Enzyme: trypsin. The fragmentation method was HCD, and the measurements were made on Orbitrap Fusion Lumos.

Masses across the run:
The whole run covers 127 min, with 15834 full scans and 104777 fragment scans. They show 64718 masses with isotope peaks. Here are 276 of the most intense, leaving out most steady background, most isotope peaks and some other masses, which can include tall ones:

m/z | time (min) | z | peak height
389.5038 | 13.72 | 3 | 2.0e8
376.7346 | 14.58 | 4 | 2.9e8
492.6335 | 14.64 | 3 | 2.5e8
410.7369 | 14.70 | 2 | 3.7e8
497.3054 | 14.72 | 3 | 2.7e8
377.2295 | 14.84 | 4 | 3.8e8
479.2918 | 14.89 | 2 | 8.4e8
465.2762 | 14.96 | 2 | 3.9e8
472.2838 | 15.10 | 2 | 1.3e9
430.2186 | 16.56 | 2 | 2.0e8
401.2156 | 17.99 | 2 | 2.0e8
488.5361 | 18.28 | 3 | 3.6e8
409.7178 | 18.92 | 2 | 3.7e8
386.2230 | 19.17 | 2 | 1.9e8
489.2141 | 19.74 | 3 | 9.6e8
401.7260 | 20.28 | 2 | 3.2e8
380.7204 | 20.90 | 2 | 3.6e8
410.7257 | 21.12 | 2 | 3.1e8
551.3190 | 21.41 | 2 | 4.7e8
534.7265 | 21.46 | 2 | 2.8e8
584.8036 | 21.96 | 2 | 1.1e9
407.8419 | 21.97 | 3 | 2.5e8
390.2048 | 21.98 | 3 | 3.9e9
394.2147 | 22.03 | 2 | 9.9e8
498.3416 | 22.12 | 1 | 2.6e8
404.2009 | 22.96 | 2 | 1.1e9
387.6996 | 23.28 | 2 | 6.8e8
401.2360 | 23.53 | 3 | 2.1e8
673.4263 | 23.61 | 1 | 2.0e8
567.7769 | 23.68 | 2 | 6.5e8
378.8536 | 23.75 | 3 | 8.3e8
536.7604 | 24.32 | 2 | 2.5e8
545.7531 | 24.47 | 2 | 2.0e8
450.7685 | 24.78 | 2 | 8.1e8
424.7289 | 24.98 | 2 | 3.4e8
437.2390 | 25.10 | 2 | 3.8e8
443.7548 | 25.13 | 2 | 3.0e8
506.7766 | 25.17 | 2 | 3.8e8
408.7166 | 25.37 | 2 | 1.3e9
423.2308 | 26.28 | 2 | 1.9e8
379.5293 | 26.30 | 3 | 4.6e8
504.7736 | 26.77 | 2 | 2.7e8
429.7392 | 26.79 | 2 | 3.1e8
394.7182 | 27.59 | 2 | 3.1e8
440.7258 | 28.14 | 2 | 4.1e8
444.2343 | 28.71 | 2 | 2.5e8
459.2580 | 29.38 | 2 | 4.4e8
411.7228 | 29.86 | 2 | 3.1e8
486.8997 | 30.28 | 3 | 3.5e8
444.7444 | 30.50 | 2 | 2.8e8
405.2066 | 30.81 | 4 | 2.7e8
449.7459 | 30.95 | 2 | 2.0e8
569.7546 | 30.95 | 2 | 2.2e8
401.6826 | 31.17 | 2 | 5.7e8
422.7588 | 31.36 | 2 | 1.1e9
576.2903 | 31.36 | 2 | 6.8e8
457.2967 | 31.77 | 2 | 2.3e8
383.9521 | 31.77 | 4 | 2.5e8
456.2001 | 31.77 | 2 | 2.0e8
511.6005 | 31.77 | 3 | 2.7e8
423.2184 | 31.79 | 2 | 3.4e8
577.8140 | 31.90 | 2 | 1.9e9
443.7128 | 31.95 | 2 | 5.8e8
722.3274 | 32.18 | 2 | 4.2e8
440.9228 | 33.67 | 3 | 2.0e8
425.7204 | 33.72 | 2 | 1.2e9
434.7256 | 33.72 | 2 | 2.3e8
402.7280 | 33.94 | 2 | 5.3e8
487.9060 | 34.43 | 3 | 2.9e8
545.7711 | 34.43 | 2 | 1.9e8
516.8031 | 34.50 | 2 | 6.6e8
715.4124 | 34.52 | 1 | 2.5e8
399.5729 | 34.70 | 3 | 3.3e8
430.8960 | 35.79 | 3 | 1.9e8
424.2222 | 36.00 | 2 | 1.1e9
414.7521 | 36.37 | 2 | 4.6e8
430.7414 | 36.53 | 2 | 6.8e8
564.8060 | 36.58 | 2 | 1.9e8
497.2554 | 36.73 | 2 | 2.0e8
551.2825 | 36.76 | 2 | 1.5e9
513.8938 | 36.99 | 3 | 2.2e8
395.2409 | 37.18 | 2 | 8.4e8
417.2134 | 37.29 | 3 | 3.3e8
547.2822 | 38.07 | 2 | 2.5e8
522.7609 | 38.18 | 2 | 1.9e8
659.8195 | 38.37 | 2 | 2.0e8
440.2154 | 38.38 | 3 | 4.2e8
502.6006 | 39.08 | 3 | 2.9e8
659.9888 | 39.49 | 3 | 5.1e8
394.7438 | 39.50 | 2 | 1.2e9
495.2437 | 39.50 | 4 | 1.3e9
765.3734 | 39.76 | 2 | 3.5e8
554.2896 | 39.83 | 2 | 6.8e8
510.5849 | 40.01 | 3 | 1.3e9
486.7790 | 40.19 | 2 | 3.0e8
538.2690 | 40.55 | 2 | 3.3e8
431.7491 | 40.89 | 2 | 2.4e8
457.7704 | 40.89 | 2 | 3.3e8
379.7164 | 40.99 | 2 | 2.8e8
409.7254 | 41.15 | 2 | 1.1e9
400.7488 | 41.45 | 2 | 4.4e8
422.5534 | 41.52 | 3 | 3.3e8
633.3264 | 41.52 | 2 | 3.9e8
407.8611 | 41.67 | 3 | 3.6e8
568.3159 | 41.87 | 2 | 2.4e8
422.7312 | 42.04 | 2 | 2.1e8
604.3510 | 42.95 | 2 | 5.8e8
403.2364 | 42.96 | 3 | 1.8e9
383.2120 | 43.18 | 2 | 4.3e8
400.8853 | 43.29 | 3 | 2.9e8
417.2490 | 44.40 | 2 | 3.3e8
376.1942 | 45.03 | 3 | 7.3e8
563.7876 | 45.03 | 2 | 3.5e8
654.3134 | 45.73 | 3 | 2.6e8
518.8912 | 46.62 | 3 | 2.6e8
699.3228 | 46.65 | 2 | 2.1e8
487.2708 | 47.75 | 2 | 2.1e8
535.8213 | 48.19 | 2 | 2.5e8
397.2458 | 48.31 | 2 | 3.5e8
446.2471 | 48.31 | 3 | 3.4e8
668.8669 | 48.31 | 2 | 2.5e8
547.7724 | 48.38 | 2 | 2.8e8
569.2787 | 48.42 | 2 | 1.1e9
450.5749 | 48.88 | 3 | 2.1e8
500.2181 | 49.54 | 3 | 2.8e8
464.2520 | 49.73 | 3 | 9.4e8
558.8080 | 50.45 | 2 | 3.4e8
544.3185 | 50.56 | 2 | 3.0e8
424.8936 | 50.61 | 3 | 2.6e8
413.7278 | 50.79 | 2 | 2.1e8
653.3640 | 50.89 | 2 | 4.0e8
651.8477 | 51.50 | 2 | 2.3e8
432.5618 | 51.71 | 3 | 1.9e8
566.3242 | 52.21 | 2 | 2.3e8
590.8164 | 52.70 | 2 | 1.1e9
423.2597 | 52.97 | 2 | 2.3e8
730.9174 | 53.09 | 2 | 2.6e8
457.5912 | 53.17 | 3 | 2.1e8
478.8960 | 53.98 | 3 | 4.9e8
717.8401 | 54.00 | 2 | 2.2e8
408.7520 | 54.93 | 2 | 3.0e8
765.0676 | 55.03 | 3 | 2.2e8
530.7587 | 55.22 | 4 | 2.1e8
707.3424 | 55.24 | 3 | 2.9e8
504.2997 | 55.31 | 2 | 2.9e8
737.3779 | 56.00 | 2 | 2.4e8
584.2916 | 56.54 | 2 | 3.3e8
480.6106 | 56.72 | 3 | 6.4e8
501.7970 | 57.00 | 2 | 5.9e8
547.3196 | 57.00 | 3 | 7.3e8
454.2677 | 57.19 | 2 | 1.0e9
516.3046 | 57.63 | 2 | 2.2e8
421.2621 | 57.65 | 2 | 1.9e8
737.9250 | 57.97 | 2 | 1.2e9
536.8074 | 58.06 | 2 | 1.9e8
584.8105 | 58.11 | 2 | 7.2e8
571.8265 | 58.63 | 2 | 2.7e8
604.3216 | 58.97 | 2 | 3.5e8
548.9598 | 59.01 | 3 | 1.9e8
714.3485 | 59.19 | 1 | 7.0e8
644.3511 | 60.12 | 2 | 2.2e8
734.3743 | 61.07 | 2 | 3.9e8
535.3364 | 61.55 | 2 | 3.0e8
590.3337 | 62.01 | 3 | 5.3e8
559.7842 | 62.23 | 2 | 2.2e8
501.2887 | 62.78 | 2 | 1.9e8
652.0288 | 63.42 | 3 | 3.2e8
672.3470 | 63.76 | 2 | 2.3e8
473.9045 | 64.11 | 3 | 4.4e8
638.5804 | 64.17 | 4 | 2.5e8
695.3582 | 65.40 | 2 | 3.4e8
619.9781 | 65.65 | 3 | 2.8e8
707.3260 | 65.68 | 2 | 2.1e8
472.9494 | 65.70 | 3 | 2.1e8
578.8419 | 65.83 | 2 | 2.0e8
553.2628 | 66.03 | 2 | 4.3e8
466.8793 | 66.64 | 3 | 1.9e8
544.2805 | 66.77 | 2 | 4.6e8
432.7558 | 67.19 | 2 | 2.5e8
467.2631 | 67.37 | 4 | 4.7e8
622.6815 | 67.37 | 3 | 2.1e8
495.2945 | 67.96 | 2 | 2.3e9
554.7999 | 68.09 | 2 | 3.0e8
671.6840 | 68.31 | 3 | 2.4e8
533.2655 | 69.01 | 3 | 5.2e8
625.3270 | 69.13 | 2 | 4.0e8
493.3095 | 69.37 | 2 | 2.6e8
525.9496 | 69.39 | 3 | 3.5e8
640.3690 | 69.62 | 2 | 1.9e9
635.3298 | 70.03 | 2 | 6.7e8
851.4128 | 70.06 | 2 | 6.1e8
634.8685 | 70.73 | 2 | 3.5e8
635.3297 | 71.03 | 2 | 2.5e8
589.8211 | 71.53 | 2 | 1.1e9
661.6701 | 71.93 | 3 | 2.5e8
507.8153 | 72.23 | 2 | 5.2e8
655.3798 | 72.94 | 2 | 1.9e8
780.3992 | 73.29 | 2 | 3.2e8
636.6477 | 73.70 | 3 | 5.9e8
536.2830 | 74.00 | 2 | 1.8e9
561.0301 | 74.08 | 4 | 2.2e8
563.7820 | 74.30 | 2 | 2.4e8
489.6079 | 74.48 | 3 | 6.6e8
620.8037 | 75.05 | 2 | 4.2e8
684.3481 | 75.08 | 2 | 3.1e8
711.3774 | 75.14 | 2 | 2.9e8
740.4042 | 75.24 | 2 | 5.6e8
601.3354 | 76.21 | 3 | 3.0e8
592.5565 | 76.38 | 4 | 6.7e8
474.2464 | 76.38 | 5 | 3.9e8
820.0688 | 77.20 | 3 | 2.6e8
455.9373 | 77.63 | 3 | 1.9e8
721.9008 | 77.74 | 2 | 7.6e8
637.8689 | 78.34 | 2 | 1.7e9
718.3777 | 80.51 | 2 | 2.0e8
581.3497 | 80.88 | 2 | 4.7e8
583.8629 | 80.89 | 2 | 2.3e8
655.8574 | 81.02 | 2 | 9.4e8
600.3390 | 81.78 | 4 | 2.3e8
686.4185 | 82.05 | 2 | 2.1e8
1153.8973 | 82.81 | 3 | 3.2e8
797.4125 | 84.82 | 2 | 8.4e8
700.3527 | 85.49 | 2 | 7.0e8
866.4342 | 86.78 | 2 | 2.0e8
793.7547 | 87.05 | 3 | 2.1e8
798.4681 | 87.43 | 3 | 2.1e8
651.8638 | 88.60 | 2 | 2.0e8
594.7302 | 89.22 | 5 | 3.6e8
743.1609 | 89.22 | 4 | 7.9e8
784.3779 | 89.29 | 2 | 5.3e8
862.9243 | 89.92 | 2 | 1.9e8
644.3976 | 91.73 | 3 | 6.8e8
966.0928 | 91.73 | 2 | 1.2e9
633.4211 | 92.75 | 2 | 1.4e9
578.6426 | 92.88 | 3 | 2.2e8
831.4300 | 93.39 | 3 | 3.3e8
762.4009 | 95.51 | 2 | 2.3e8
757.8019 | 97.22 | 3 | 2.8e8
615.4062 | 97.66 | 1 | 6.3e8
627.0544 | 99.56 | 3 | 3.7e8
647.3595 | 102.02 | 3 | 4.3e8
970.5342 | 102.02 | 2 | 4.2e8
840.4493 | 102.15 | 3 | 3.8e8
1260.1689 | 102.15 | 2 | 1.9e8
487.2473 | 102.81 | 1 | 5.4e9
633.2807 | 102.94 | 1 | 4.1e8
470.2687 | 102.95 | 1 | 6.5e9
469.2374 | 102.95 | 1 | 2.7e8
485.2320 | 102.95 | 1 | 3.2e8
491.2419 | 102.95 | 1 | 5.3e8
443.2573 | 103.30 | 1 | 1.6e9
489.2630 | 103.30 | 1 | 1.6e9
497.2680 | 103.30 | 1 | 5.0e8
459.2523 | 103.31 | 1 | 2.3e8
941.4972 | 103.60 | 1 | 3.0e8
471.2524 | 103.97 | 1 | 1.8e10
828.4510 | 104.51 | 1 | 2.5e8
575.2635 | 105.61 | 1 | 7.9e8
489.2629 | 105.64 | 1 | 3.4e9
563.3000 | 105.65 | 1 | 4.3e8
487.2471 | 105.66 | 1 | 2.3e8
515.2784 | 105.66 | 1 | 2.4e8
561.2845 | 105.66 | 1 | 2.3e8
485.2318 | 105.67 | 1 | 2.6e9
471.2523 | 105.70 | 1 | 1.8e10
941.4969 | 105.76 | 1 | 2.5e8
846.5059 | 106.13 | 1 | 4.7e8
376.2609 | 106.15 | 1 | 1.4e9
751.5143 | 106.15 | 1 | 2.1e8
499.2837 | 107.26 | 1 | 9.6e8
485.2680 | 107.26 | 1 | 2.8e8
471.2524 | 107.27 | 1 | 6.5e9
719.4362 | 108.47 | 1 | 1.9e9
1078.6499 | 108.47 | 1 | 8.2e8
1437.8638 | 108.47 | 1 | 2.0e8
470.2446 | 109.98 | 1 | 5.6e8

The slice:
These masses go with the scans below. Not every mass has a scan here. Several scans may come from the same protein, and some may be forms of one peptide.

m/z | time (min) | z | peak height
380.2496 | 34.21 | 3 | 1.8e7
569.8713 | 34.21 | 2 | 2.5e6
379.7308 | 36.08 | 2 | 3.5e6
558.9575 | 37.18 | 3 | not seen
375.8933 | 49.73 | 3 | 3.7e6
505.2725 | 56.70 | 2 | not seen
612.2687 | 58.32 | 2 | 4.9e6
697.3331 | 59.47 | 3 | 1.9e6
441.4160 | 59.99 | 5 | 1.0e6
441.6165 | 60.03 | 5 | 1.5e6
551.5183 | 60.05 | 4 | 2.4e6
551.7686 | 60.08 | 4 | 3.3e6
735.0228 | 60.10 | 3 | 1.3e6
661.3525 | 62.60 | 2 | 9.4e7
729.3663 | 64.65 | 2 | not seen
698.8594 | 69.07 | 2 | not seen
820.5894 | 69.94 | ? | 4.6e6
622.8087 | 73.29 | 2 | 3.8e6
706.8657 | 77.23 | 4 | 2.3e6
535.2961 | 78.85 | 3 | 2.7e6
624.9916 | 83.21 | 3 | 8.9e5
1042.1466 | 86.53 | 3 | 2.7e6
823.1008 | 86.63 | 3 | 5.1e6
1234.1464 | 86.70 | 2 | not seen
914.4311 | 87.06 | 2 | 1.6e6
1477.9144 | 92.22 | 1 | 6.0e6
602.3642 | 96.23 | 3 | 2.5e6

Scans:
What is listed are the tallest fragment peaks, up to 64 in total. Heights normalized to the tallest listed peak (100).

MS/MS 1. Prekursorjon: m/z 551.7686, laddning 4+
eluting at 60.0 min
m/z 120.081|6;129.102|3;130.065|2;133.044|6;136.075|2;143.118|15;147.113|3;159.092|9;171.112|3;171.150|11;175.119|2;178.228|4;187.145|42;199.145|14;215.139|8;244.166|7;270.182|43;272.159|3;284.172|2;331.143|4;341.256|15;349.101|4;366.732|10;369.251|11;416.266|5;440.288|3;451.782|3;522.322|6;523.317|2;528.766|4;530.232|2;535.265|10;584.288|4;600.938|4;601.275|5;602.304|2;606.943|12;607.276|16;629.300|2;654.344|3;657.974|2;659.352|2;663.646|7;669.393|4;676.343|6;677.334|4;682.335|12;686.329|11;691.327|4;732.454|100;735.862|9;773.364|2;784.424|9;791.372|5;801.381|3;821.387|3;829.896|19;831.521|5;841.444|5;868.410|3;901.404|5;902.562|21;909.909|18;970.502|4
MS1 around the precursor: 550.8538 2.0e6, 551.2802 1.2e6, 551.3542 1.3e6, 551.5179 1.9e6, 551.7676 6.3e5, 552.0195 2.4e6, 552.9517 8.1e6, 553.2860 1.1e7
Interpreted peaks:
| m/z | ion |
|---|---|
| 129.102 | y1-H2O |
| 133.044 | imm(C(cam)) |
| 136.075 | imm(Y) |
| 147.113 | y1 |
| 159.092 | imm(W) |
| 187.145 | a2 |
| 215.139 | b2 |
| 244.166 | a3 |
| 272.159 | b3 |
| 284.172 | y2 |
| 331.143 | internal-GLC[Carbamidomethyl] |
| 349.101 | internal-C[Carbamidomethyl]GM |
| 528.766 | y9^2 |
| 584.288 | b6-H2O |
| 602.304 | b6 |
| 606.943 | y15^3 |
| 607.276 | y15^3 M+1 |
| 663.646 | y17^3 |
| 676.343 | y6 |
| 686.329 | y11^2 |
| 735.862 | y12^2 |
| 773.364 | y7-H2O |
| 791.372 | y7 |
| 801.381 | y13^2 |
| 821.387 | y14-NH3^2 |
| 829.896 | y14^2 |
| 901.404 | y15-NH3^2 |
| 909.909 | y15^2 |
Possible peptides:
1. TLGLC[Carbamidomethyl]GMVWEHKDGTAYHK isolated at M+1 [99%]

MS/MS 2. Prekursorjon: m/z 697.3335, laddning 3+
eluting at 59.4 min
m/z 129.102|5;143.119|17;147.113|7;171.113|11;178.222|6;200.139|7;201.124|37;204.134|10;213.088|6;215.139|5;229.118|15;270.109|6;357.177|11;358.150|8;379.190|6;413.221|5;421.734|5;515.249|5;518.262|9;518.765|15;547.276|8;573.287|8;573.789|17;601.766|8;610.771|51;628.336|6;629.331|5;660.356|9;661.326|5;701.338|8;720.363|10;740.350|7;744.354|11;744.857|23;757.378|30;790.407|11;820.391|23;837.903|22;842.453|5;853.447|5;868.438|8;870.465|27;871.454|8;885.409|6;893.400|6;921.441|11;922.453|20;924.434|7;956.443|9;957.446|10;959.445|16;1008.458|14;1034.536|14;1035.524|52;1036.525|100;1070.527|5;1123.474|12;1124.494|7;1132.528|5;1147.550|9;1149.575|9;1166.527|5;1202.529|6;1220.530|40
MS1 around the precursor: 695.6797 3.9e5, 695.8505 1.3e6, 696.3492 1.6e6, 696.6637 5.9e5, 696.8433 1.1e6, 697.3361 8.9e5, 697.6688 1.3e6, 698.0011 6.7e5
Interpreted peaks:
| m/z | ion |
|---|---|
| 129.102 | y1-H2O |
| 147.113 | y1 |
| 204.134 | y2 |
| 215.139 | a2 |
| 270.109 | internal-PDG |
| 379.190 | b6^2 |
| 515.249 | internal-KEEQ |
| 547.276 | y5 |
| 601.766 | y11-H2O^2 |
| 610.771 | y11^2 |
| 660.356 | y6 |
| 740.350 | b6-NH3 |
| 757.378 | b6 |
| 820.391 | y7 |
| 853.447 | b7-NH3 |
| 870.465 | b7 |
| 924.434 | y16^2 |
| 1008.458 | y9 |
| 1123.474 | y10 |
| 1202.529 | y11-H2O |
| 1220.530 | y11 |
Possible peptides:
1. LEKEEQIPDGMC[Carbamidomethyl]IDVEGK [99%]

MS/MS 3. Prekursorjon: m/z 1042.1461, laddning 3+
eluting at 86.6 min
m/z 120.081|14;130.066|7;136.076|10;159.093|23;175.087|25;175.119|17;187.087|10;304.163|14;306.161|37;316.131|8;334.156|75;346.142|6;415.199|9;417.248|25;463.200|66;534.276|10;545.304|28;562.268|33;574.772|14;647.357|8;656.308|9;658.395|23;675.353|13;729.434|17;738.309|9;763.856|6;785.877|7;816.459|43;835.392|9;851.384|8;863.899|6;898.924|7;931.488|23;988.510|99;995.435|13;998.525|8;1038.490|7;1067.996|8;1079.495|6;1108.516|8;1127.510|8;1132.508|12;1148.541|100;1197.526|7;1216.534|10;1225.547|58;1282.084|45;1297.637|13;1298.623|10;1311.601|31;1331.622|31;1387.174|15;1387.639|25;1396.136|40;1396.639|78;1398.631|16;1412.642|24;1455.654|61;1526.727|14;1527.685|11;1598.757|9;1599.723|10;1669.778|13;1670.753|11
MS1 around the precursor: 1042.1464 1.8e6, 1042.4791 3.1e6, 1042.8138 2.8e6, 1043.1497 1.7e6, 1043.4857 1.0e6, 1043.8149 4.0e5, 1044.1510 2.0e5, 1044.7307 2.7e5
Interpreted peaks:
| m/z | ion |
|---|---|
| 120.081 | imm(F) |
| 136.076 | imm(Y) |
| 159.093 | imm(W) |
| 175.119 | y1 |
| 304.163 | y2 |
| 306.161 | a2 |
| 316.131 | internal-WE |
| 334.156 | b2 |
| 415.199 | internal-WEV |
| 417.248 | y3 |
| 463.200 | b3 |
| 534.276 | a4 |
| 545.304 | y4 |
| 562.268 | b4 |
| 574.772 | y10^2 |
| 647.357 | a5 |
| 656.308 | y11^2 |
| 658.395 | y5 |
| 675.353 | b5 |
| 729.434 | y6 |
| 763.856 | y14^2 |
| 816.459 | y7 |
| 835.392 | b14^2 |
| 863.899 | b15^2 |
| 931.488 | y8 |
| 988.510 | y9 |
| 1067.996 | y19^2 |
| 1127.510 | b9 |
| 1132.508 | y20^2 |
| 1148.541 | y10 |
| 1216.534 | y22-H2O^2 |
| 1225.547 | y22^2 |
| 1282.084 | y23^2 |
| 1297.637 | b11 |
| 1311.601 | y11 |
| 1331.622 | y24^2 |
| 1387.639 | y25-NH3^2 |
| 1396.136 | y25^2 |
| 1396.639 | y25^2 M+1 |
| 1398.631 | y12 |
| 1412.642 | b12 |
| 1455.654 | y13 |
| 1598.757 | b13 |
| 1669.778 | b14 |
Possible peptides:
1. FWEVIGEEHGIDWAGSYC[Carbamidomethyl]GDSALQLER [99%]

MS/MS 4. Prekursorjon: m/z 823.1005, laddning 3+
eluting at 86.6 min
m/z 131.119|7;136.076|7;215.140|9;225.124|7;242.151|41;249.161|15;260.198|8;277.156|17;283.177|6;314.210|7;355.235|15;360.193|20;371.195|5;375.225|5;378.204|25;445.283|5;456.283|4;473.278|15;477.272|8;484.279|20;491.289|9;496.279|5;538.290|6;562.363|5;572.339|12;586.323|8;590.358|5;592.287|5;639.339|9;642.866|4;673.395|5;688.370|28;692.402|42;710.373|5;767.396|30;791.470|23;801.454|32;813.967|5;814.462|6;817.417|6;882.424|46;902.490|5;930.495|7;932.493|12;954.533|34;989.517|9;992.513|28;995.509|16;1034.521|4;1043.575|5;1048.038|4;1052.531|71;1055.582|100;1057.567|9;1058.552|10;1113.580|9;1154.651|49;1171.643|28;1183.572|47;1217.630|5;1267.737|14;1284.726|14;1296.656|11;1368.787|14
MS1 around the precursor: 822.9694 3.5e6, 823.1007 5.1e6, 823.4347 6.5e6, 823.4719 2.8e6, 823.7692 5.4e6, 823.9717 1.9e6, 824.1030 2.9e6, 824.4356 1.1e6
Interpreted peaks:
| m/z | ion |
|---|---|
| 136.076 | imm(Y) |
| 225.124 | b2-NH3 |
| 242.151 | b2 |
| 249.161 | internal-YL-CO |
| 260.198 | y2 |
| 277.156 | internal-YL |
| 283.177 | internal-PGK |
| 355.235 | b3 |
| 371.195 | internal-QLE |
| 375.225 | y3 |
| 456.283 | a4 |
| 484.279 | b4 |
| 538.290 | y4 |
| 586.323 | b10^2 |
| 592.287 | y11^2 |
| 639.339 | y5 |
| 642.866 | b11^2 |
| 688.370 | internal-PGKEYL |
| 710.373 | y6 |
| 767.396 | y7 |
| 882.424 | y8 |
| 992.513 | y18^2 |
| 995.509 | y9 |
| 1034.521 | y10-H2O |
| 1048.038 | y19-H2O^2 |
| 1052.531 | y10 |
| 1058.552 | b9 |
| 1113.580 | y20^2 |
| 1171.643 | b10 |
| 1183.572 | y11 |
| 1284.726 | b11 |
| 1296.656 | y12 |
Possible peptides:
1. LQLEPGKEYLIMGLDGATYDLK [99%]

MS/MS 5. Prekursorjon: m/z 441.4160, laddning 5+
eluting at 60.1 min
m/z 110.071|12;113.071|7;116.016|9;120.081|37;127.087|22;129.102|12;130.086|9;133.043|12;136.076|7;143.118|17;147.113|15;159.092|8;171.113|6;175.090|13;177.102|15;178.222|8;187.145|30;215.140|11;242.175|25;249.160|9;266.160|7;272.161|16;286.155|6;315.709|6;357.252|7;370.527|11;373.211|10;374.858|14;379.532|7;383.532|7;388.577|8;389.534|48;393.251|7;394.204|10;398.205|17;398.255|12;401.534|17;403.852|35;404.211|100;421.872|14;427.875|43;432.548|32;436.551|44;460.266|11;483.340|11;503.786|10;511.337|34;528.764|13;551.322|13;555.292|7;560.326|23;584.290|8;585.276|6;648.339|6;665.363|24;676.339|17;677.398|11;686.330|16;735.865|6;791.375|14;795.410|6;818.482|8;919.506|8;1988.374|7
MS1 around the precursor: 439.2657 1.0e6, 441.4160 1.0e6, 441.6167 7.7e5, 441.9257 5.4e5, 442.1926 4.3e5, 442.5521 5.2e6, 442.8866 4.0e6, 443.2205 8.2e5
Interpreted peaks:
| m/z | ion |
|---|---|
| 110.071 | imm(H) |
| 129.102 | y1-H2O |
| 130.086 | y1-NH3 |
| 133.043 | imm(C(cam)) |
| 136.076 | imm(Y) |
| 147.113 | y1 |
| 159.092 | imm(W) |
| 187.145 | a2 |
| 215.140 | b2 |
| 266.160 | y2-H2O |
| 272.161 | b3 |
| 528.764 | y9^2 |
| 584.290 | b6-H2O |
| 676.339 | y6 |
| 686.330 | y11^2 |
| 735.865 | y12^2 |
| 791.375 | y7 |
Possible peptides:
1. TLGLC[Carbamidomethyl]GMVWEHKDGTAYHK [90%]

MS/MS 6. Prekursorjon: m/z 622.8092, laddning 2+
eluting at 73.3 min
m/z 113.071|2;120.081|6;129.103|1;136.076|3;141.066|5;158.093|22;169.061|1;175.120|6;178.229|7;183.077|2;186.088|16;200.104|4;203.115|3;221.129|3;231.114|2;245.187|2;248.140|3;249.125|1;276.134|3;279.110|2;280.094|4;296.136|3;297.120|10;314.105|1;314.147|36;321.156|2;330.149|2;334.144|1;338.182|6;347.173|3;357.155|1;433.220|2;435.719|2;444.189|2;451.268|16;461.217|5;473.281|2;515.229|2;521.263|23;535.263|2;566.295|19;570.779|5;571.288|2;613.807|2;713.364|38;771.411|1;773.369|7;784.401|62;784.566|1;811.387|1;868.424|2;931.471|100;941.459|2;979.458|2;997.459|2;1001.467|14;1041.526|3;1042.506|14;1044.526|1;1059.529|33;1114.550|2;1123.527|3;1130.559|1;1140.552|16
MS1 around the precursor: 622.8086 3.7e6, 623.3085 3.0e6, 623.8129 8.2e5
Interpreted peaks:
| m/z | ion |
|---|---|
| 120.081 | imm(F) |
| 136.076 | imm(Y) |
| 158.093 | a2 |
| 169.061 | b2-NH3 |
| 175.120 | y1 |
| 186.088 | b2 |
| 200.104 | internal-AQ |
| 248.140 | internal-QF-CO |
| 276.134 | internal-QF |
| 296.136 | b3-H2O |
| 297.120 | b3-NH3 |
| 314.147 | b3 |
| 321.156 | y2-NH3 |
| 338.182 | y2 |
| 347.173 | internal-AQF |
| 433.220 | a4 |
| 444.189 | b4-NH3 |
| 451.268 | y3 |
| 461.217 | b4 |
| 515.229 | b5-NH3 |
| 521.263 | y8-H2O^2 |
| 566.295 | y4 |
| 613.807 | p-H2O^2 |
| 713.364 | y5 |
| 784.401 | y6 |
| 931.471 | y7 |
| 1041.526 | y8-H2O |
| 1042.506 | y8-NH3 |
| 1059.529 | y8 |
| 1130.559 | y9 |
Possible peptides:
1. NAQFAFDLYR [99%]

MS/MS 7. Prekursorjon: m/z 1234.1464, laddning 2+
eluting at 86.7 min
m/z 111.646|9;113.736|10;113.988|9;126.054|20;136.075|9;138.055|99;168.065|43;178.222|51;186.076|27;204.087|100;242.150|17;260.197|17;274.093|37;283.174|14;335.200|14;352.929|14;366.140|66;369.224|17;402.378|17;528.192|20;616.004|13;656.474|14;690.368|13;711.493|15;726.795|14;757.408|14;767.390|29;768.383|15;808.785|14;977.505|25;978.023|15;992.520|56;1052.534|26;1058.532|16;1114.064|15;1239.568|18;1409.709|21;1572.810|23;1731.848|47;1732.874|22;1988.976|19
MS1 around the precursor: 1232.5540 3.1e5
The same neutral mass as scan 4, in a different charge state and at about the same time. Recurring here: scan 4's b2, b9, y2, y7, y10 and y18^2.
Interpreted peaks:
| m/z | ion |
|---|---|
| 136.075 | imm(Y) |
| 242.150 | b2 |
| 260.197 | y2 |
| 767.390 | y7 |
| 977.505 | y9-H2O |
| 992.520 | y18^2 |
| 1052.534 | y10 |
| 1058.532 | b9 |
| 1409.709 | y13 |
| 1572.810 | y14 |
Possible peptides:
1. LQLEPGKEYLIMGLDGATYDLK [90%]

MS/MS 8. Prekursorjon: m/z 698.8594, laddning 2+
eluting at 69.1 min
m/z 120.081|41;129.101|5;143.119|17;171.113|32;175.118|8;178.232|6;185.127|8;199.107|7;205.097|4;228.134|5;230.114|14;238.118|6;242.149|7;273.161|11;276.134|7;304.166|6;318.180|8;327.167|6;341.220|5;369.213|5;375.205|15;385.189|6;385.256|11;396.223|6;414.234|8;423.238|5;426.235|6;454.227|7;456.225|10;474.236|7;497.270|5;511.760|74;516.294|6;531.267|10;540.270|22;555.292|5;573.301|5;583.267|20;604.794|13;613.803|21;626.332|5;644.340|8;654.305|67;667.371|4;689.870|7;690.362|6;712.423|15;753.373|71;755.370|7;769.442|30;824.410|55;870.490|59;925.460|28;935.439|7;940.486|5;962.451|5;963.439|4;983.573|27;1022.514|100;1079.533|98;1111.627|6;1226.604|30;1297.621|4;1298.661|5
Interpreted peaks:
| m/z | ion |
|---|---|
| 120.081 | imm(F) |
| 143.119 | a2 |
| 171.113 | b2 |
| 175.118 | y1 |
| 199.107 | internal-PT |
| 205.097 | internal-FG |
| 242.149 | internal-AVA |
| 276.134 | internal-AFG |
| 318.180 | b3 |
| 327.167 | internal-GPTA |
| 369.213 | internal-PTAV |
| 375.205 | b4 |
| 423.238 | y3 |
| 454.227 | y8-H2O^2 |
| 511.760 | y9^2 |
| 531.267 | y10-H2O^2 |
| 540.270 | y10^2 |
| 555.292 | b6-H2O |
| 573.301 | b6 |
| 583.267 | y4 |
| 604.794 | y11-H2O^2 |
| 613.803 | y11^2 |
| 626.332 | b7-H2O |
| 644.340 | b7 |
| 654.305 | y5 |
| 753.373 | y6 |
| 824.410 | y7 |
| 925.460 | y8 |
| 1022.514 | y9 |
| 1079.533 | y10 |
| 1226.604 | y11 |
Possible peptides:
1. VAFGPTAVAC[Carbamidomethyl]TFR [99%]
Probable co-eluting peptide: LATQLTGPVMPIR/2 at m/z 698.91, with b2 185.127, y3 385.256, b4 414.234, y4 516.294, y6 712.423, y7 769.442, y8 870.490, y9 983.573, y10 1111.627

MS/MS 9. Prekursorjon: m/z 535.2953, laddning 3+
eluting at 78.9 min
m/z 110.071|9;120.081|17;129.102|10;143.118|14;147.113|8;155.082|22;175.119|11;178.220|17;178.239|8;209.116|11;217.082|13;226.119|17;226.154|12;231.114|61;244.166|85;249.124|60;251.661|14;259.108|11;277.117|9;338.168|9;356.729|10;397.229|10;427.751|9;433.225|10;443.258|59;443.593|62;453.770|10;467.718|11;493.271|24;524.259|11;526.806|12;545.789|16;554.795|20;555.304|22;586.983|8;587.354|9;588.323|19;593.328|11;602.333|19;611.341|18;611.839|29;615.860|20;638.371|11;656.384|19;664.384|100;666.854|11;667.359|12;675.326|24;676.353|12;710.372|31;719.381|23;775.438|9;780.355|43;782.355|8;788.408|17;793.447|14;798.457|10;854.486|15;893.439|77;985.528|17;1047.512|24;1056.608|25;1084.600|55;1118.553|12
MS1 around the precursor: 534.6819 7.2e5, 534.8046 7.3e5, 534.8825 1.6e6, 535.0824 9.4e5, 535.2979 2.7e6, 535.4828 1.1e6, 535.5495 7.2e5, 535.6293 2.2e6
Interpreted peaks:
| m/z | ion |
|---|---|
| 120.081 | imm(F) |
| 129.102 | y1-H2O |
| 147.113 | y1 |
| 226.154 | y2-H2O |
| 244.166 | y2 |
| 249.124 | a2 |
| 259.108 | b2-H2O |
| 277.117 | b2 |
| 338.168 | b5-H2O^2 |
| 443.258 | y11^3 |
| 443.593 | y11^3 M+1 |
| 588.323 | y5 |
| 615.860 | y10^2 |
| 664.384 | y11^2 |
| 675.326 | b5-H2O |
| 788.408 | b6-H2O |
| 798.457 | y7 |
Possible peptides:
1. EFPYRIPLNMVPK [99%]

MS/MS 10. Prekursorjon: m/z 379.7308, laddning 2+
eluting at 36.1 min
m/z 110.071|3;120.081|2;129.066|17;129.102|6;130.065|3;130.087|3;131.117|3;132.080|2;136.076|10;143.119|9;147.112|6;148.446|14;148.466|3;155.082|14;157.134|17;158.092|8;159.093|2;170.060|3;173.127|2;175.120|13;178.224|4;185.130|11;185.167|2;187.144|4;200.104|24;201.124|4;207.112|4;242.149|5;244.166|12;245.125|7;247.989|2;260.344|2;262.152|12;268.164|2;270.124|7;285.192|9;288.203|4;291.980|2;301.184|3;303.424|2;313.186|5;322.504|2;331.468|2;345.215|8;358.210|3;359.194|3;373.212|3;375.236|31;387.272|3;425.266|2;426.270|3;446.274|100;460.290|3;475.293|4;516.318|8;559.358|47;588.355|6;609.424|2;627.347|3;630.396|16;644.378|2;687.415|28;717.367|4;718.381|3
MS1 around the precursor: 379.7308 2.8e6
Interpreted peaks:
| m/z | ion |
|---|---|
| 129.066 | b2 |
| 157.134 | internal-AL-CO |
| 158.092 | y1-NH3 |
| 173.127 | internal-SL-CO |
| 175.120 | y1 |
| 185.130 | internal-AL |
| 200.104 | b3 |
| 201.124 | internal-SL |
| 242.149 | internal-GAL |
| 285.192 | a4 |
| 288.203 | y2 |
| 313.186 | b4 |
| 358.210 | y3-NH3 |
| 375.236 | y3 |
| 446.274 | y4 |
| 559.358 | y5 |
| 630.396 | y6 |
| 687.415 | y7 |
Possible peptides:
1. AGALASLR [98%]

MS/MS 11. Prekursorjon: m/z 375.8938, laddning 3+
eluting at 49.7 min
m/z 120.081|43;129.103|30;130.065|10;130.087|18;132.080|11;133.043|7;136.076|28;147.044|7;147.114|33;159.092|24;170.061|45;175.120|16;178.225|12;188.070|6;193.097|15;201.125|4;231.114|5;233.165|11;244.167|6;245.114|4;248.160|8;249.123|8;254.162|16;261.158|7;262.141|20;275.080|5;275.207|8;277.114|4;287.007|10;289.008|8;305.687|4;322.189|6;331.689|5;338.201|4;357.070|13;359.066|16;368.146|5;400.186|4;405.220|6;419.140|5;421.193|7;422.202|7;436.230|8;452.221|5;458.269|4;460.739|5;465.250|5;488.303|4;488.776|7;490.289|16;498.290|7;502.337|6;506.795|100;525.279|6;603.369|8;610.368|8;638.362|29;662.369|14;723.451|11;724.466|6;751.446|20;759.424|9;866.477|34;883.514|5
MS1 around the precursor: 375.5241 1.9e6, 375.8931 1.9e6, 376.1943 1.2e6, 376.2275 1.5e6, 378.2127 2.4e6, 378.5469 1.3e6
Interpreted peaks:
| m/z | ion |
|---|---|
| 129.103 | y1-H2O |
| 130.087 | y1-NH3 |
| 147.114 | y1 |
| 175.120 | b3-H2O^2 |
| 245.114 | y2-NH3 |
| 262.141 | y2 |
| 331.689 | y6^2 |
| 338.201 | y9^3 |
| 458.269 | y8^2 |
| 488.303 | y4 |
| 490.289 | b9^2 |
| 498.290 | y9-NH3^2 |
| 506.795 | y9^2 |
| 525.279 | internal-PRPSS |
| 610.368 | a6 |
| 638.362 | b6 |
| 662.369 | y6 |
| 723.451 | a7 |
| 751.446 | b7 |
| 759.424 | y7 |
Possible peptides:
1. LPRPSSLLDK [99%]

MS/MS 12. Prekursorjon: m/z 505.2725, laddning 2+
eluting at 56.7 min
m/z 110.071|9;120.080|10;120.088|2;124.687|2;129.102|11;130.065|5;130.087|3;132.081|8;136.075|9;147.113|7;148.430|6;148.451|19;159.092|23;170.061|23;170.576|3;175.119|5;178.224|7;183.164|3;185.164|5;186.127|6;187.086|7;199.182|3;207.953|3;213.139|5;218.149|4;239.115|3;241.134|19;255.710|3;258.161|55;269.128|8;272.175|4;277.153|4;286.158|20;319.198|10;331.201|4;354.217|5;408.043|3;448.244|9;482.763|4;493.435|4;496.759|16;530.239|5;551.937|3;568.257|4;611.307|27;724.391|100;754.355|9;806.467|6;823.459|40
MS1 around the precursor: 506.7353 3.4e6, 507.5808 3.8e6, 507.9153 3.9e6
Interpreted peaks:
| m/z | ion |
|---|---|
| 129.102 | y1-H2O |
| 130.087 | y1-NH3 |
| 136.075 | imm(Y) |
| 147.113 | y1 |
| 159.092 | imm(W) |
| 218.149 | y2 |
| 258.161 | a2 |
| 286.158 | b2 |
| 319.198 | y3 |
| 448.244 | y4 |
| 496.759 | p-NH3^2 |
| 611.307 | y5 |
| 724.391 | y6 |
| 823.459 | y7 |
Possible peptides:
1. WVLYETAK [99%]

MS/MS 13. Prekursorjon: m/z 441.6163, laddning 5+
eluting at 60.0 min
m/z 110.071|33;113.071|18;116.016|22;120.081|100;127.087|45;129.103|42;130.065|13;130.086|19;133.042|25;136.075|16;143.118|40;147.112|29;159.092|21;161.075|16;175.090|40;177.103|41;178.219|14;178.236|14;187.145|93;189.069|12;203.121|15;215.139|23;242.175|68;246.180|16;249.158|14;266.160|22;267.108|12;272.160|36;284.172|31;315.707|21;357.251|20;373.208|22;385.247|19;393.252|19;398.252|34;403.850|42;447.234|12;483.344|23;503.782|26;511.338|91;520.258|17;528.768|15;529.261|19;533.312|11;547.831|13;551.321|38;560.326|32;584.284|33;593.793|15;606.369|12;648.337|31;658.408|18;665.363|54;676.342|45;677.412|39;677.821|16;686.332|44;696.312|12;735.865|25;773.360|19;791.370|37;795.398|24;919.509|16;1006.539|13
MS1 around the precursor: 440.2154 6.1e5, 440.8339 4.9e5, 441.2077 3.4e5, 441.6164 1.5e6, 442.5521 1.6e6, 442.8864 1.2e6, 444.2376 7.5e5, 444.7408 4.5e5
Interpreted peaks:
| m/z | ion |
|---|---|
| 110.071 | imm(H) |
| 129.103 | y1-H2O |
| 130.086 | y1-NH3 |
| 133.042 | imm(C(cam)) |
| 136.075 | imm(Y) |
| 147.112 | y1 |
| 159.092 | imm(W) |
| 187.145 | a2 |
| 215.139 | b2 |
| 266.160 | y2-H2O |
| 272.160 | b3 |
| 284.172 | y2 |
| 357.251 | a4 |
| 385.247 | b4 |
| 447.234 | y3 |
| 520.258 | y9-NH3^2 |
| 528.768 | y9^2 |
| 584.284 | b6-H2O |
| 676.342 | y6 |
| 677.821 | y11-NH3^2 |
| 686.332 | y11^2 |
| 735.865 | y12^2 |
| 773.360 | y7-H2O |
| 791.370 | y7 |
Possible peptides:
1. TLGLC[Carbamidomethyl]GMVWEHKDGTAYHK isolated at M+1 [99%]

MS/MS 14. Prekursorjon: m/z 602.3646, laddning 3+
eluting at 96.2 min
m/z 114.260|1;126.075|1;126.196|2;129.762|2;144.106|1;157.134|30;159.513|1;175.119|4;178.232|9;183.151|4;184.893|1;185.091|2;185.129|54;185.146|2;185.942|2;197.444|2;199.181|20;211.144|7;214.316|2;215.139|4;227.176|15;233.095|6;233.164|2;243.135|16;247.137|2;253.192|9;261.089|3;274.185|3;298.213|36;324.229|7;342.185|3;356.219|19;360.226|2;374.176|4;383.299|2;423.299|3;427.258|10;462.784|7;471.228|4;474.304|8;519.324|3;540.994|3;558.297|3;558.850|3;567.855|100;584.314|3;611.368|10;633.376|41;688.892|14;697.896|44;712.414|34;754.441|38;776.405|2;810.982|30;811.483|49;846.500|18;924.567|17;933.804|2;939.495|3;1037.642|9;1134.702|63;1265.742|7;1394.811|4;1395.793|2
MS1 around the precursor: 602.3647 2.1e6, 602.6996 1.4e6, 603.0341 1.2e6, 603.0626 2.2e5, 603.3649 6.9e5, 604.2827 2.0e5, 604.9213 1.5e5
Interpreted peaks:
| m/z | ion |
|---|---|
| 157.134 | a2 |
| 175.119 | y1 |
| 183.151 | internal-PL-CO |
| 185.129 | b2 |
| 199.181 | internal-LL-CO |
| 211.144 | internal-PL |
| 215.139 | internal-LE-CO |
| 227.176 | internal-LL |
| 233.095 | internal-EM-CO |
| 243.135 | internal-LE |
| 261.089 | internal-EM |
| 274.185 | y2 |
| 298.213 | b3 |
| 324.229 | internal-PLL |
| 342.185 | internal-MPL |
| 356.219 | internal-LLE |
| 374.176 | internal-LEM |
| 423.299 | internal-PLLV |
| 427.258 | internal-ALLE |
| 462.784 | y8^2 |
| 471.228 | internal-LEMP |
| 474.304 | y4 |
| 519.324 | y9^2 |
| 540.994 | y14^3 |
| 558.850 | y10-H2O^2 |
| 567.855 | y10^2 |
| 611.368 | y5 |
| 633.376 | y11^2 |
| 688.892 | y12-H2O^2 |
| 697.896 | y12^2 |
| 712.414 | y6 |
| 754.441 | y13^2 |
| 810.982 | y14^2 |
| 811.483 | y7 |
| 846.500 | y15^2 |
| 924.567 | y8 |
| 1037.642 | y9 |
| 1134.702 | y10 |
| 1265.742 | y11 |
Possible peptides:
1. IALLEMPLLVTHSIVR [99%]

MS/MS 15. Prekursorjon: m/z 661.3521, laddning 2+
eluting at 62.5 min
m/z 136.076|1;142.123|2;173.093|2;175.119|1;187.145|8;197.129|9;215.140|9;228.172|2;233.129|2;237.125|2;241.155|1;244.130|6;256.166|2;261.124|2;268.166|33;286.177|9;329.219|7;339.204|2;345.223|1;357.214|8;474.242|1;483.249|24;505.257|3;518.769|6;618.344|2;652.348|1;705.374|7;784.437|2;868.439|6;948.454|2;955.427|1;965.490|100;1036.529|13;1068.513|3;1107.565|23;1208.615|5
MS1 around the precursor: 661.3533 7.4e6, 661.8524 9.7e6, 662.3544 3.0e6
Interpreted peaks:
| m/z | ion |
|---|---|
| 136.076 | imm(Y) |
| 173.093 | internal-TA |
| 175.119 | y1 |
| 187.145 | a2 |
| 197.129 | b2-H2O |
| 215.140 | b2 |
| 233.129 | internal-PY-CO |
| 244.130 | internal-TAA |
| 261.124 | internal-PY |
| 268.166 | b3-H2O |
| 286.177 | b3 |
| 329.219 | a4 |
| 339.204 | b4-H2O |
| 345.223 | y3 |
| 357.214 | b4 |
| 474.242 | y8-H2O^2 |
| 483.249 | y8^2 |
| 505.257 | y4 |
| 518.769 | y9^2 |
| 618.344 | y5 |
| 652.348 | p-H2O^2 |
| 705.374 | y6 |
| 868.439 | y7 |
| 965.490 | y8 |
| 1036.529 | y9 |
| 1107.565 | y10 |
| 1208.615 | y11 |
Possible peptides:
1. ITAAPYSLC[Carbamidomethyl]GLR [99%]

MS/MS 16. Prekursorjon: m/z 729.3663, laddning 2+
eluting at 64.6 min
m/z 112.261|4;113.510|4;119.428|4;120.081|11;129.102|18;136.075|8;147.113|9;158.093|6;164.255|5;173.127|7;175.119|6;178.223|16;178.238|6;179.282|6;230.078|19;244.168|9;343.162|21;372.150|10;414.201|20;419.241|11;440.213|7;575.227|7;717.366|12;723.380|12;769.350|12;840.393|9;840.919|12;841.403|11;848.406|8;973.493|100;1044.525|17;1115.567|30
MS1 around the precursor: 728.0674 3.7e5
Interpreted peaks:
| m/z | ion |
|---|---|
| 120.081 | imm(F) |
| 158.093 | y1-NH3 |
| 175.119 | y1 |
| 230.078 | b2 |
| 343.162 | b3 |
| 414.201 | b4 |
| 419.241 | y3 |
| 973.493 | y9 |
| 1044.525 | y10 |
| 1115.567 | y11 |
Possible peptides:
1. NDIAAPSPAAMPFR [90%]

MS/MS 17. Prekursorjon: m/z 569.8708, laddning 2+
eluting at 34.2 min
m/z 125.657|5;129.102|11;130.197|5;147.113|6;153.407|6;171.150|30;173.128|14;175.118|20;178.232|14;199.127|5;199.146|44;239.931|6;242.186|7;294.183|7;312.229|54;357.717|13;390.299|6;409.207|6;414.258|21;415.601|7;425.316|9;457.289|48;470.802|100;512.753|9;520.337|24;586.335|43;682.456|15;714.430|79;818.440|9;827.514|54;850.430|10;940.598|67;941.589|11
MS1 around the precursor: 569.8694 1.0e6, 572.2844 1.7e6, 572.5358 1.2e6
Interpreted peaks:
| m/z | ion |
|---|---|
| 171.150 | a2 |
| 175.118 | y1 |
| 199.146 | b2 |
| 242.186 | internal-LK |
| 312.229 | b3 |
| 357.717 | y6^2 |
| 414.258 | y7^2 |
| 425.316 | b4 |
| 457.289 | y4 |
| 470.802 | y8^2 |
| 520.337 | y9^2 |
| 586.335 | y5 |
| 682.456 | b6 |
| 714.430 | y6 |
| 827.514 | y7 |
| 940.598 | y8 |
Possible peptides:
1. VVLLKEPGKR [99%]

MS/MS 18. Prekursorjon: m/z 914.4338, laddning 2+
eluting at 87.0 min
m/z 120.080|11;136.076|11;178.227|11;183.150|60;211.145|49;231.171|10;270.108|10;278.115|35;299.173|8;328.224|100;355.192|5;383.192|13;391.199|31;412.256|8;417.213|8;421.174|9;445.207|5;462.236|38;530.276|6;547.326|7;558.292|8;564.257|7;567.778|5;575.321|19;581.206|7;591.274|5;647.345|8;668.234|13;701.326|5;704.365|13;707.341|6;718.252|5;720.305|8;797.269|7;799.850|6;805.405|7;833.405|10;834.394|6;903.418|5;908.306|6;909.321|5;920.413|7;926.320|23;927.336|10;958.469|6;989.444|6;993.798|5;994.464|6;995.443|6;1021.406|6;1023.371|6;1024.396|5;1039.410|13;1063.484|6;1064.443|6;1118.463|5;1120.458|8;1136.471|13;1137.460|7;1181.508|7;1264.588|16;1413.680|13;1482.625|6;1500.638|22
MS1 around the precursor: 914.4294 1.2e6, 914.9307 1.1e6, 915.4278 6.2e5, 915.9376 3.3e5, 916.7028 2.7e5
Interpreted peaks:
| m/z | ion |
|---|---|
| 120.080 | imm(F) |
| 136.076 | imm(Y) |
| 183.150 | internal-PI-CO |
| 211.145 | internal-PI |
| 231.171 | y2 |
| 270.108 | internal-GDP |
| 278.115 | b2 |
| 299.173 | internal-NLA |
| 328.224 | y3 |
| 383.192 | internal-GDPI |
| 391.199 | b3 |
| 412.256 | internal-NLAI |
| 421.174 | internal-TFGD |
| 445.207 | b4-NH3 |
| 462.236 | b4 |
| 547.326 | a5 |
| 558.292 | b5-NH3 |
| 575.321 | b5 |
| 647.345 | y6 |
| 704.365 | b6 |
| 833.405 | b7 |
| 903.418 | b8-NH3 |
| 1181.508 | b10 |
| 1482.625 | b13-H2O |
| 1500.638 | b13 |
Possible peptides:
1. YNLAIEESC[Carbamidomethyl]TFGDPIV [99%]

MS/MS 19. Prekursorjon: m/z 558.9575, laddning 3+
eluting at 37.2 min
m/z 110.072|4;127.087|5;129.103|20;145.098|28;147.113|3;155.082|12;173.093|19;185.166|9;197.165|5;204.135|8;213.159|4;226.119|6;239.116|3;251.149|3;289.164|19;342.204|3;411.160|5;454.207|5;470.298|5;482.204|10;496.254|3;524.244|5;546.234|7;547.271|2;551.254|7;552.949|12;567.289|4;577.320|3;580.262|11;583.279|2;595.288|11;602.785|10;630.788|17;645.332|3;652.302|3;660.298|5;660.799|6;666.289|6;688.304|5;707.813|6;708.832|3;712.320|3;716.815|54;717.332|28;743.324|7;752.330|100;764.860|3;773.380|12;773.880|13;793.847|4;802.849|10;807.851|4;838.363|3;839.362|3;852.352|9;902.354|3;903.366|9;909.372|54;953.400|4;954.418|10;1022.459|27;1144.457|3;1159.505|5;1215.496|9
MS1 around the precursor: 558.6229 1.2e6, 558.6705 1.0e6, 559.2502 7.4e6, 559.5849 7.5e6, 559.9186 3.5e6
Interpreted peaks:
| m/z | ion |
|---|---|
| 110.072 | imm(H) |
| 129.103 | y1-H2O |
| 147.113 | y1 |
| 204.135 | y2 |
| 470.298 | b4 |
| 546.234 | y9^2 |
| 552.949 | p-NH3^3 |
| 583.279 | y5 |
| 602.785 | y10^2 |
| 660.298 | y11^2 |
| 660.799 | y11^2 M+1 |
| 712.320 | y6 |
| 764.860 | y13-NH3^2 |
| 773.380 | y13^2 |
| 773.880 | y13^2 M+1 |
| 954.418 | y8 |
Possible peptides:
1. KIIDLHNQEYSEGK isolated at M+1 [90%]

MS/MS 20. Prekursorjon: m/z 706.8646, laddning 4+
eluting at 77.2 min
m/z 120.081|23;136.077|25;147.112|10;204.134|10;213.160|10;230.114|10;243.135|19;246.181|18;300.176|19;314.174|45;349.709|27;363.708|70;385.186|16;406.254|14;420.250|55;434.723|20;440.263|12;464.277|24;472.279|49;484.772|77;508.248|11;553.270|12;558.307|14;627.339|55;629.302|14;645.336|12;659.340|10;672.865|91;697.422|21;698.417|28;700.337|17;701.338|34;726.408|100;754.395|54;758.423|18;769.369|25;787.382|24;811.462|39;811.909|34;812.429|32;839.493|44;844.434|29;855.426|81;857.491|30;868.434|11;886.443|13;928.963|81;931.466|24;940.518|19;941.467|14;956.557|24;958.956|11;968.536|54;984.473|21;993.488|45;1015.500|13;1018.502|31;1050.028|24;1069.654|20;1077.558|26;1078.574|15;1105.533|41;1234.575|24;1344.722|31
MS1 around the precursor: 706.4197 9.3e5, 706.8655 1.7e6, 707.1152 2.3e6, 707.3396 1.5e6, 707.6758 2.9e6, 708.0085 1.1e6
Interpreted peaks:
| m/z | ion |
|---|---|
| 120.081 | imm(F) |
| 136.077 | imm(Y) |
| 147.112 | y1 |
| 213.160 | internal-VL |
| 243.135 | internal-LE |
| 246.181 | y2 |
| 314.174 | b5^2 |
| 363.708 | b6^2 |
| 420.250 | b7^2 |
| 464.277 | b4 |
| 472.279 | y4 |
| 484.772 | b8^2 |
| 558.307 | b9^2 |
| 627.339 | b5 |
| 659.340 | b11^2 |
| 672.865 | y12^2 |
| 698.417 | a6 |
| 726.408 | b6 |
| 754.395 | y13^2 |
| 811.462 | y7 |
| 811.909 | y14^2 |
| 839.493 | b7 |
| 855.426 | y15^2 |
| 928.963 | y16^2 |
| 968.536 | b8 |
| 984.473 | y17-H2O^2 |
| 993.488 | y17^2 |
| 1050.028 | y18^2 |
| 1077.558 | y9 |
| 1344.722 | y12 |
Possible peptides:
1. GRHLYVLEFSDYPGIHEPLEPEVK [99%]
Probable co-eluting peptide: HTFSGVASVESSSGEAFHVGK/3 at m/z 707.34, with y2 204.134, y4 440.263, b8 787.382, y8 844.434, b9 886.443, y9 931.466, y10 1018.502, y11 1105.533, y12 1234.575

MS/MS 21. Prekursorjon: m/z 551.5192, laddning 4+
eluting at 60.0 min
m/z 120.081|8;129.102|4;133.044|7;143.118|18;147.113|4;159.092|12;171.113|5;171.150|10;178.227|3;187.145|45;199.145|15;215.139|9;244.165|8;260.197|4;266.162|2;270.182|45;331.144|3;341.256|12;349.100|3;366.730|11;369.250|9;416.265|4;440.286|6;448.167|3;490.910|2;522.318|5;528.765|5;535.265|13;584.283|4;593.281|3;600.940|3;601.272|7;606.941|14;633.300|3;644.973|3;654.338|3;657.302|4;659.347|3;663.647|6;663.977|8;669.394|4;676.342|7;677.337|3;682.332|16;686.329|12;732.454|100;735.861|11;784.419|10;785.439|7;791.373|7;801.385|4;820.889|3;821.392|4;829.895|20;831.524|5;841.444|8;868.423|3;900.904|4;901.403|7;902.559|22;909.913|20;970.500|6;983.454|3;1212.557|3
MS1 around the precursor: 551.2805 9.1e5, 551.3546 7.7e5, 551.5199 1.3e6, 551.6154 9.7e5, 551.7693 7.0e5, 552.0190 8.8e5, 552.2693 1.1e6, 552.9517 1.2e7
The same neutral mass as scan 5, at another charge and at about the same time. The peaks in common include that scan's b2, y1, y6, y7, y9^2, y11^2 and y12^2.
Interpreted peaks:
| m/z | ion |
|---|---|
| 129.102 | y1-H2O |
| 133.044 | imm(C(cam)) |
| 147.113 | y1 |
| 159.092 | imm(W) |
| 187.145 | a2 |
| 215.139 | b2 |
| 244.165 | a3 |
| 266.162 | y2-H2O |
| 331.144 | internal-GLC[Carbamidomethyl] |
| 349.100 | internal-C[Carbamidomethyl]GM |
| 448.167 | internal-C[Carbamidomethyl]GMV |
| 490.910 | y12^3 |
| 528.765 | y9^2 |
| 584.283 | b6-H2O |
| 593.281 | y10^2 |
| 606.941 | y15^3 |
| 663.647 | y17^3 |
| 663.977 | y17^3 M+1 |
| 676.342 | y6 |
| 686.329 | y11^2 |
| 735.861 | y12^2 |
| 791.373 | y7 |
| 801.385 | y13^2 |
| 820.889 | y14-H2O^2 |
| 821.392 | y14-NH3^2 |
| 829.895 | y14^2 |
| 900.904 | y15-H2O^2 |
| 901.403 | y15-NH3^2 |
| 909.913 | y15^2 |
Possible peptides:
1. TLGLC[Carbamidomethyl]GMVWEHKDGTAYHK [99%]

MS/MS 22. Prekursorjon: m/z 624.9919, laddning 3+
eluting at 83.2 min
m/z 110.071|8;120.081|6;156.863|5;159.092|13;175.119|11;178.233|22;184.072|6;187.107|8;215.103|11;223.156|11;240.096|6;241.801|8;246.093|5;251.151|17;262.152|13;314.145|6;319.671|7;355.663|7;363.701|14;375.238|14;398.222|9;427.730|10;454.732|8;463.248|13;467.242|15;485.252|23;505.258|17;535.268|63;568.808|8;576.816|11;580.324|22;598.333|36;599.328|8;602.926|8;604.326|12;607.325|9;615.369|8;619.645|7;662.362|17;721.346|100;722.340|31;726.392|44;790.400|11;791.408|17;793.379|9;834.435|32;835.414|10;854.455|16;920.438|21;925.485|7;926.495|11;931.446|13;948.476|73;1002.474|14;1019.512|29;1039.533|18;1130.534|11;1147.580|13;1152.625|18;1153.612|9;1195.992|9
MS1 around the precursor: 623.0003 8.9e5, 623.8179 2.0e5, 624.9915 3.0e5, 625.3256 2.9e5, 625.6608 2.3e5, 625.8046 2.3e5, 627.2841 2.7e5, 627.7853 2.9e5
Interpreted peaks:
| m/z | ion |
|---|---|
| 110.071 | imm(H) |
| 120.081 | imm(F) |
| 159.092 | imm(W) |
| 175.119 | y1 |
| 223.156 | a2 |
| 251.151 | b2 |
| 262.152 | y2 |
| 314.145 | internal-QAN |
| 363.701 | b6^2 |
| 375.238 | y3 |
| 398.222 | b3 |
| 427.730 | b7^2 |
| 454.732 | b8-NH3^2 |
| 463.248 | b8^2 |
| 467.242 | b4-H2O |
| 485.252 | b4 |
| 535.268 | y4 |
| 576.816 | b10^2 |
| 580.324 | b5-H2O |
| 598.333 | b5 |
| 721.346 | y5 |
| 726.392 | b6 |
| 834.435 | y6 |
| 854.455 | b7 |
| 925.485 | b8 |
| 931.446 | y7-NH3 |
| 948.476 | y7 |
| 1002.474 | y8-NH3 |
| 1019.512 | y8 |
| 1039.533 | b9 |
| 1130.534 | y9-NH3 |
| 1147.580 | y9 |
| 1152.625 | b10 |
Possible peptides:
1. HLFSLQQANLWC[Carbamidomethyl]LSR [99%]

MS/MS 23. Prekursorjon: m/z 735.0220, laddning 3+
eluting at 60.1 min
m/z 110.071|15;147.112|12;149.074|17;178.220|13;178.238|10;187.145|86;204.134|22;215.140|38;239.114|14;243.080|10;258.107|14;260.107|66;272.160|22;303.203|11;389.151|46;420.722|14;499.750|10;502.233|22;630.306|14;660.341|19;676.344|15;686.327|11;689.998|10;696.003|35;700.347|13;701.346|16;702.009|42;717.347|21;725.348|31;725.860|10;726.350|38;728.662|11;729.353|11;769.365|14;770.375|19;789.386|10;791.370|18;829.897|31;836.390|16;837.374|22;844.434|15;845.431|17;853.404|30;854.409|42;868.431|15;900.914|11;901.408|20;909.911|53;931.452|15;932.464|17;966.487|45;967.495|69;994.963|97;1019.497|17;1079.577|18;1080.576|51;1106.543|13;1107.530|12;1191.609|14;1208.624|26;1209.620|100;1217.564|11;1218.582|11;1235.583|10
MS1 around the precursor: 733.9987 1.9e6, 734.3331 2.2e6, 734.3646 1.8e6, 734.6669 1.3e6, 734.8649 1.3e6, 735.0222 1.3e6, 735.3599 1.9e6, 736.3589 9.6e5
The same neutral mass as scan 5, at another charge and at about the same time. The peaks in common include that scan's b2, b3, y1, y6, y7 and y11^2.
Interpreted peaks:
| m/z | ion |
|---|---|
| 110.071 | imm(H) |
| 147.112 | y1 |
| 187.145 | a2 |
| 215.140 | b2 |
| 272.160 | b3 |
| 676.344 | y6 |
| 686.327 | y11^2 |
| 729.353 | p-NH3^3 |
| 791.370 | y7 |
| 829.897 | y14^2 |
| 909.911 | y15^2 |
| 994.963 | y17^2 |
Possible peptides:
1. TLGLC[Carbamidomethyl]GMVWEHKDGTAYHK [90%]

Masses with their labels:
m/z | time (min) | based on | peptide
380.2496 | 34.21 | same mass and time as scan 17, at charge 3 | VVLLKEPGKR
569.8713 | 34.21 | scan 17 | VVLLKEPGKR
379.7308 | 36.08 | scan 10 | AGALASLR
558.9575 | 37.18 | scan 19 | KIIDLHNQEYSEGK isolated at M+1
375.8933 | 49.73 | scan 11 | LPRPSSLLDK
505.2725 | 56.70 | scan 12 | WVLYETAK
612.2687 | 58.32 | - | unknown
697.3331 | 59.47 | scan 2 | LEKEEQIPDGMC[Carbamidomethyl]IDVEGK
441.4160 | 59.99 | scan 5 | TLGLC[Carbamidomethyl]GMVWEHKDGTAYHK
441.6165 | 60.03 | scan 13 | TLGLC[Carbamidomethyl]GMVWEHKDGTAYHK isolated at M+1
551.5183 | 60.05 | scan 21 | TLGLC[Carbamidomethyl]GMVWEHKDGTAYHK
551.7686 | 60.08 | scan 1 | TLGLC[Carbamidomethyl]GMVWEHKDGTAYHK isolated at M+1
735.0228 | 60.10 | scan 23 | TLGLC[Carbamidomethyl]GMVWEHKDGTAYHK
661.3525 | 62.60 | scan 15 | ITAAPYSLC[Carbamidomethyl]GLR
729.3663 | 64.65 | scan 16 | NDIAAPSPAAMPFR
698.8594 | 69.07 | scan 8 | VAFGPTAVAC[Carbamidomethyl]TFR
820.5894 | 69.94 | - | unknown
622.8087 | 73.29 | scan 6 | NAQFAFDLYR
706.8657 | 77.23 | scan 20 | GRHLYVLEFSDYPGIHEPLEPEVK
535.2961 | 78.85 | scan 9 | EFPYRIPLNMVPK
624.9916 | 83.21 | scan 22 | HLFSLQQANLWC[Carbamidomethyl]LSR
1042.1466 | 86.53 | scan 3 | FWEVIGEEHGIDWAGSYC[Carbamidomethyl]GDSALQLER
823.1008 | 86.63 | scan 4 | LQLEPGKEYLIMGLDGATYDLK
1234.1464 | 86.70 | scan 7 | LQLEPGKEYLIMGLDGATYDLK
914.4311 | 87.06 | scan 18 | YNLAIEESC[Carbamidomethyl]TFGDPIV
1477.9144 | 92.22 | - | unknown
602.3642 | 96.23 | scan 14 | IALLEMPLLVTHSIVR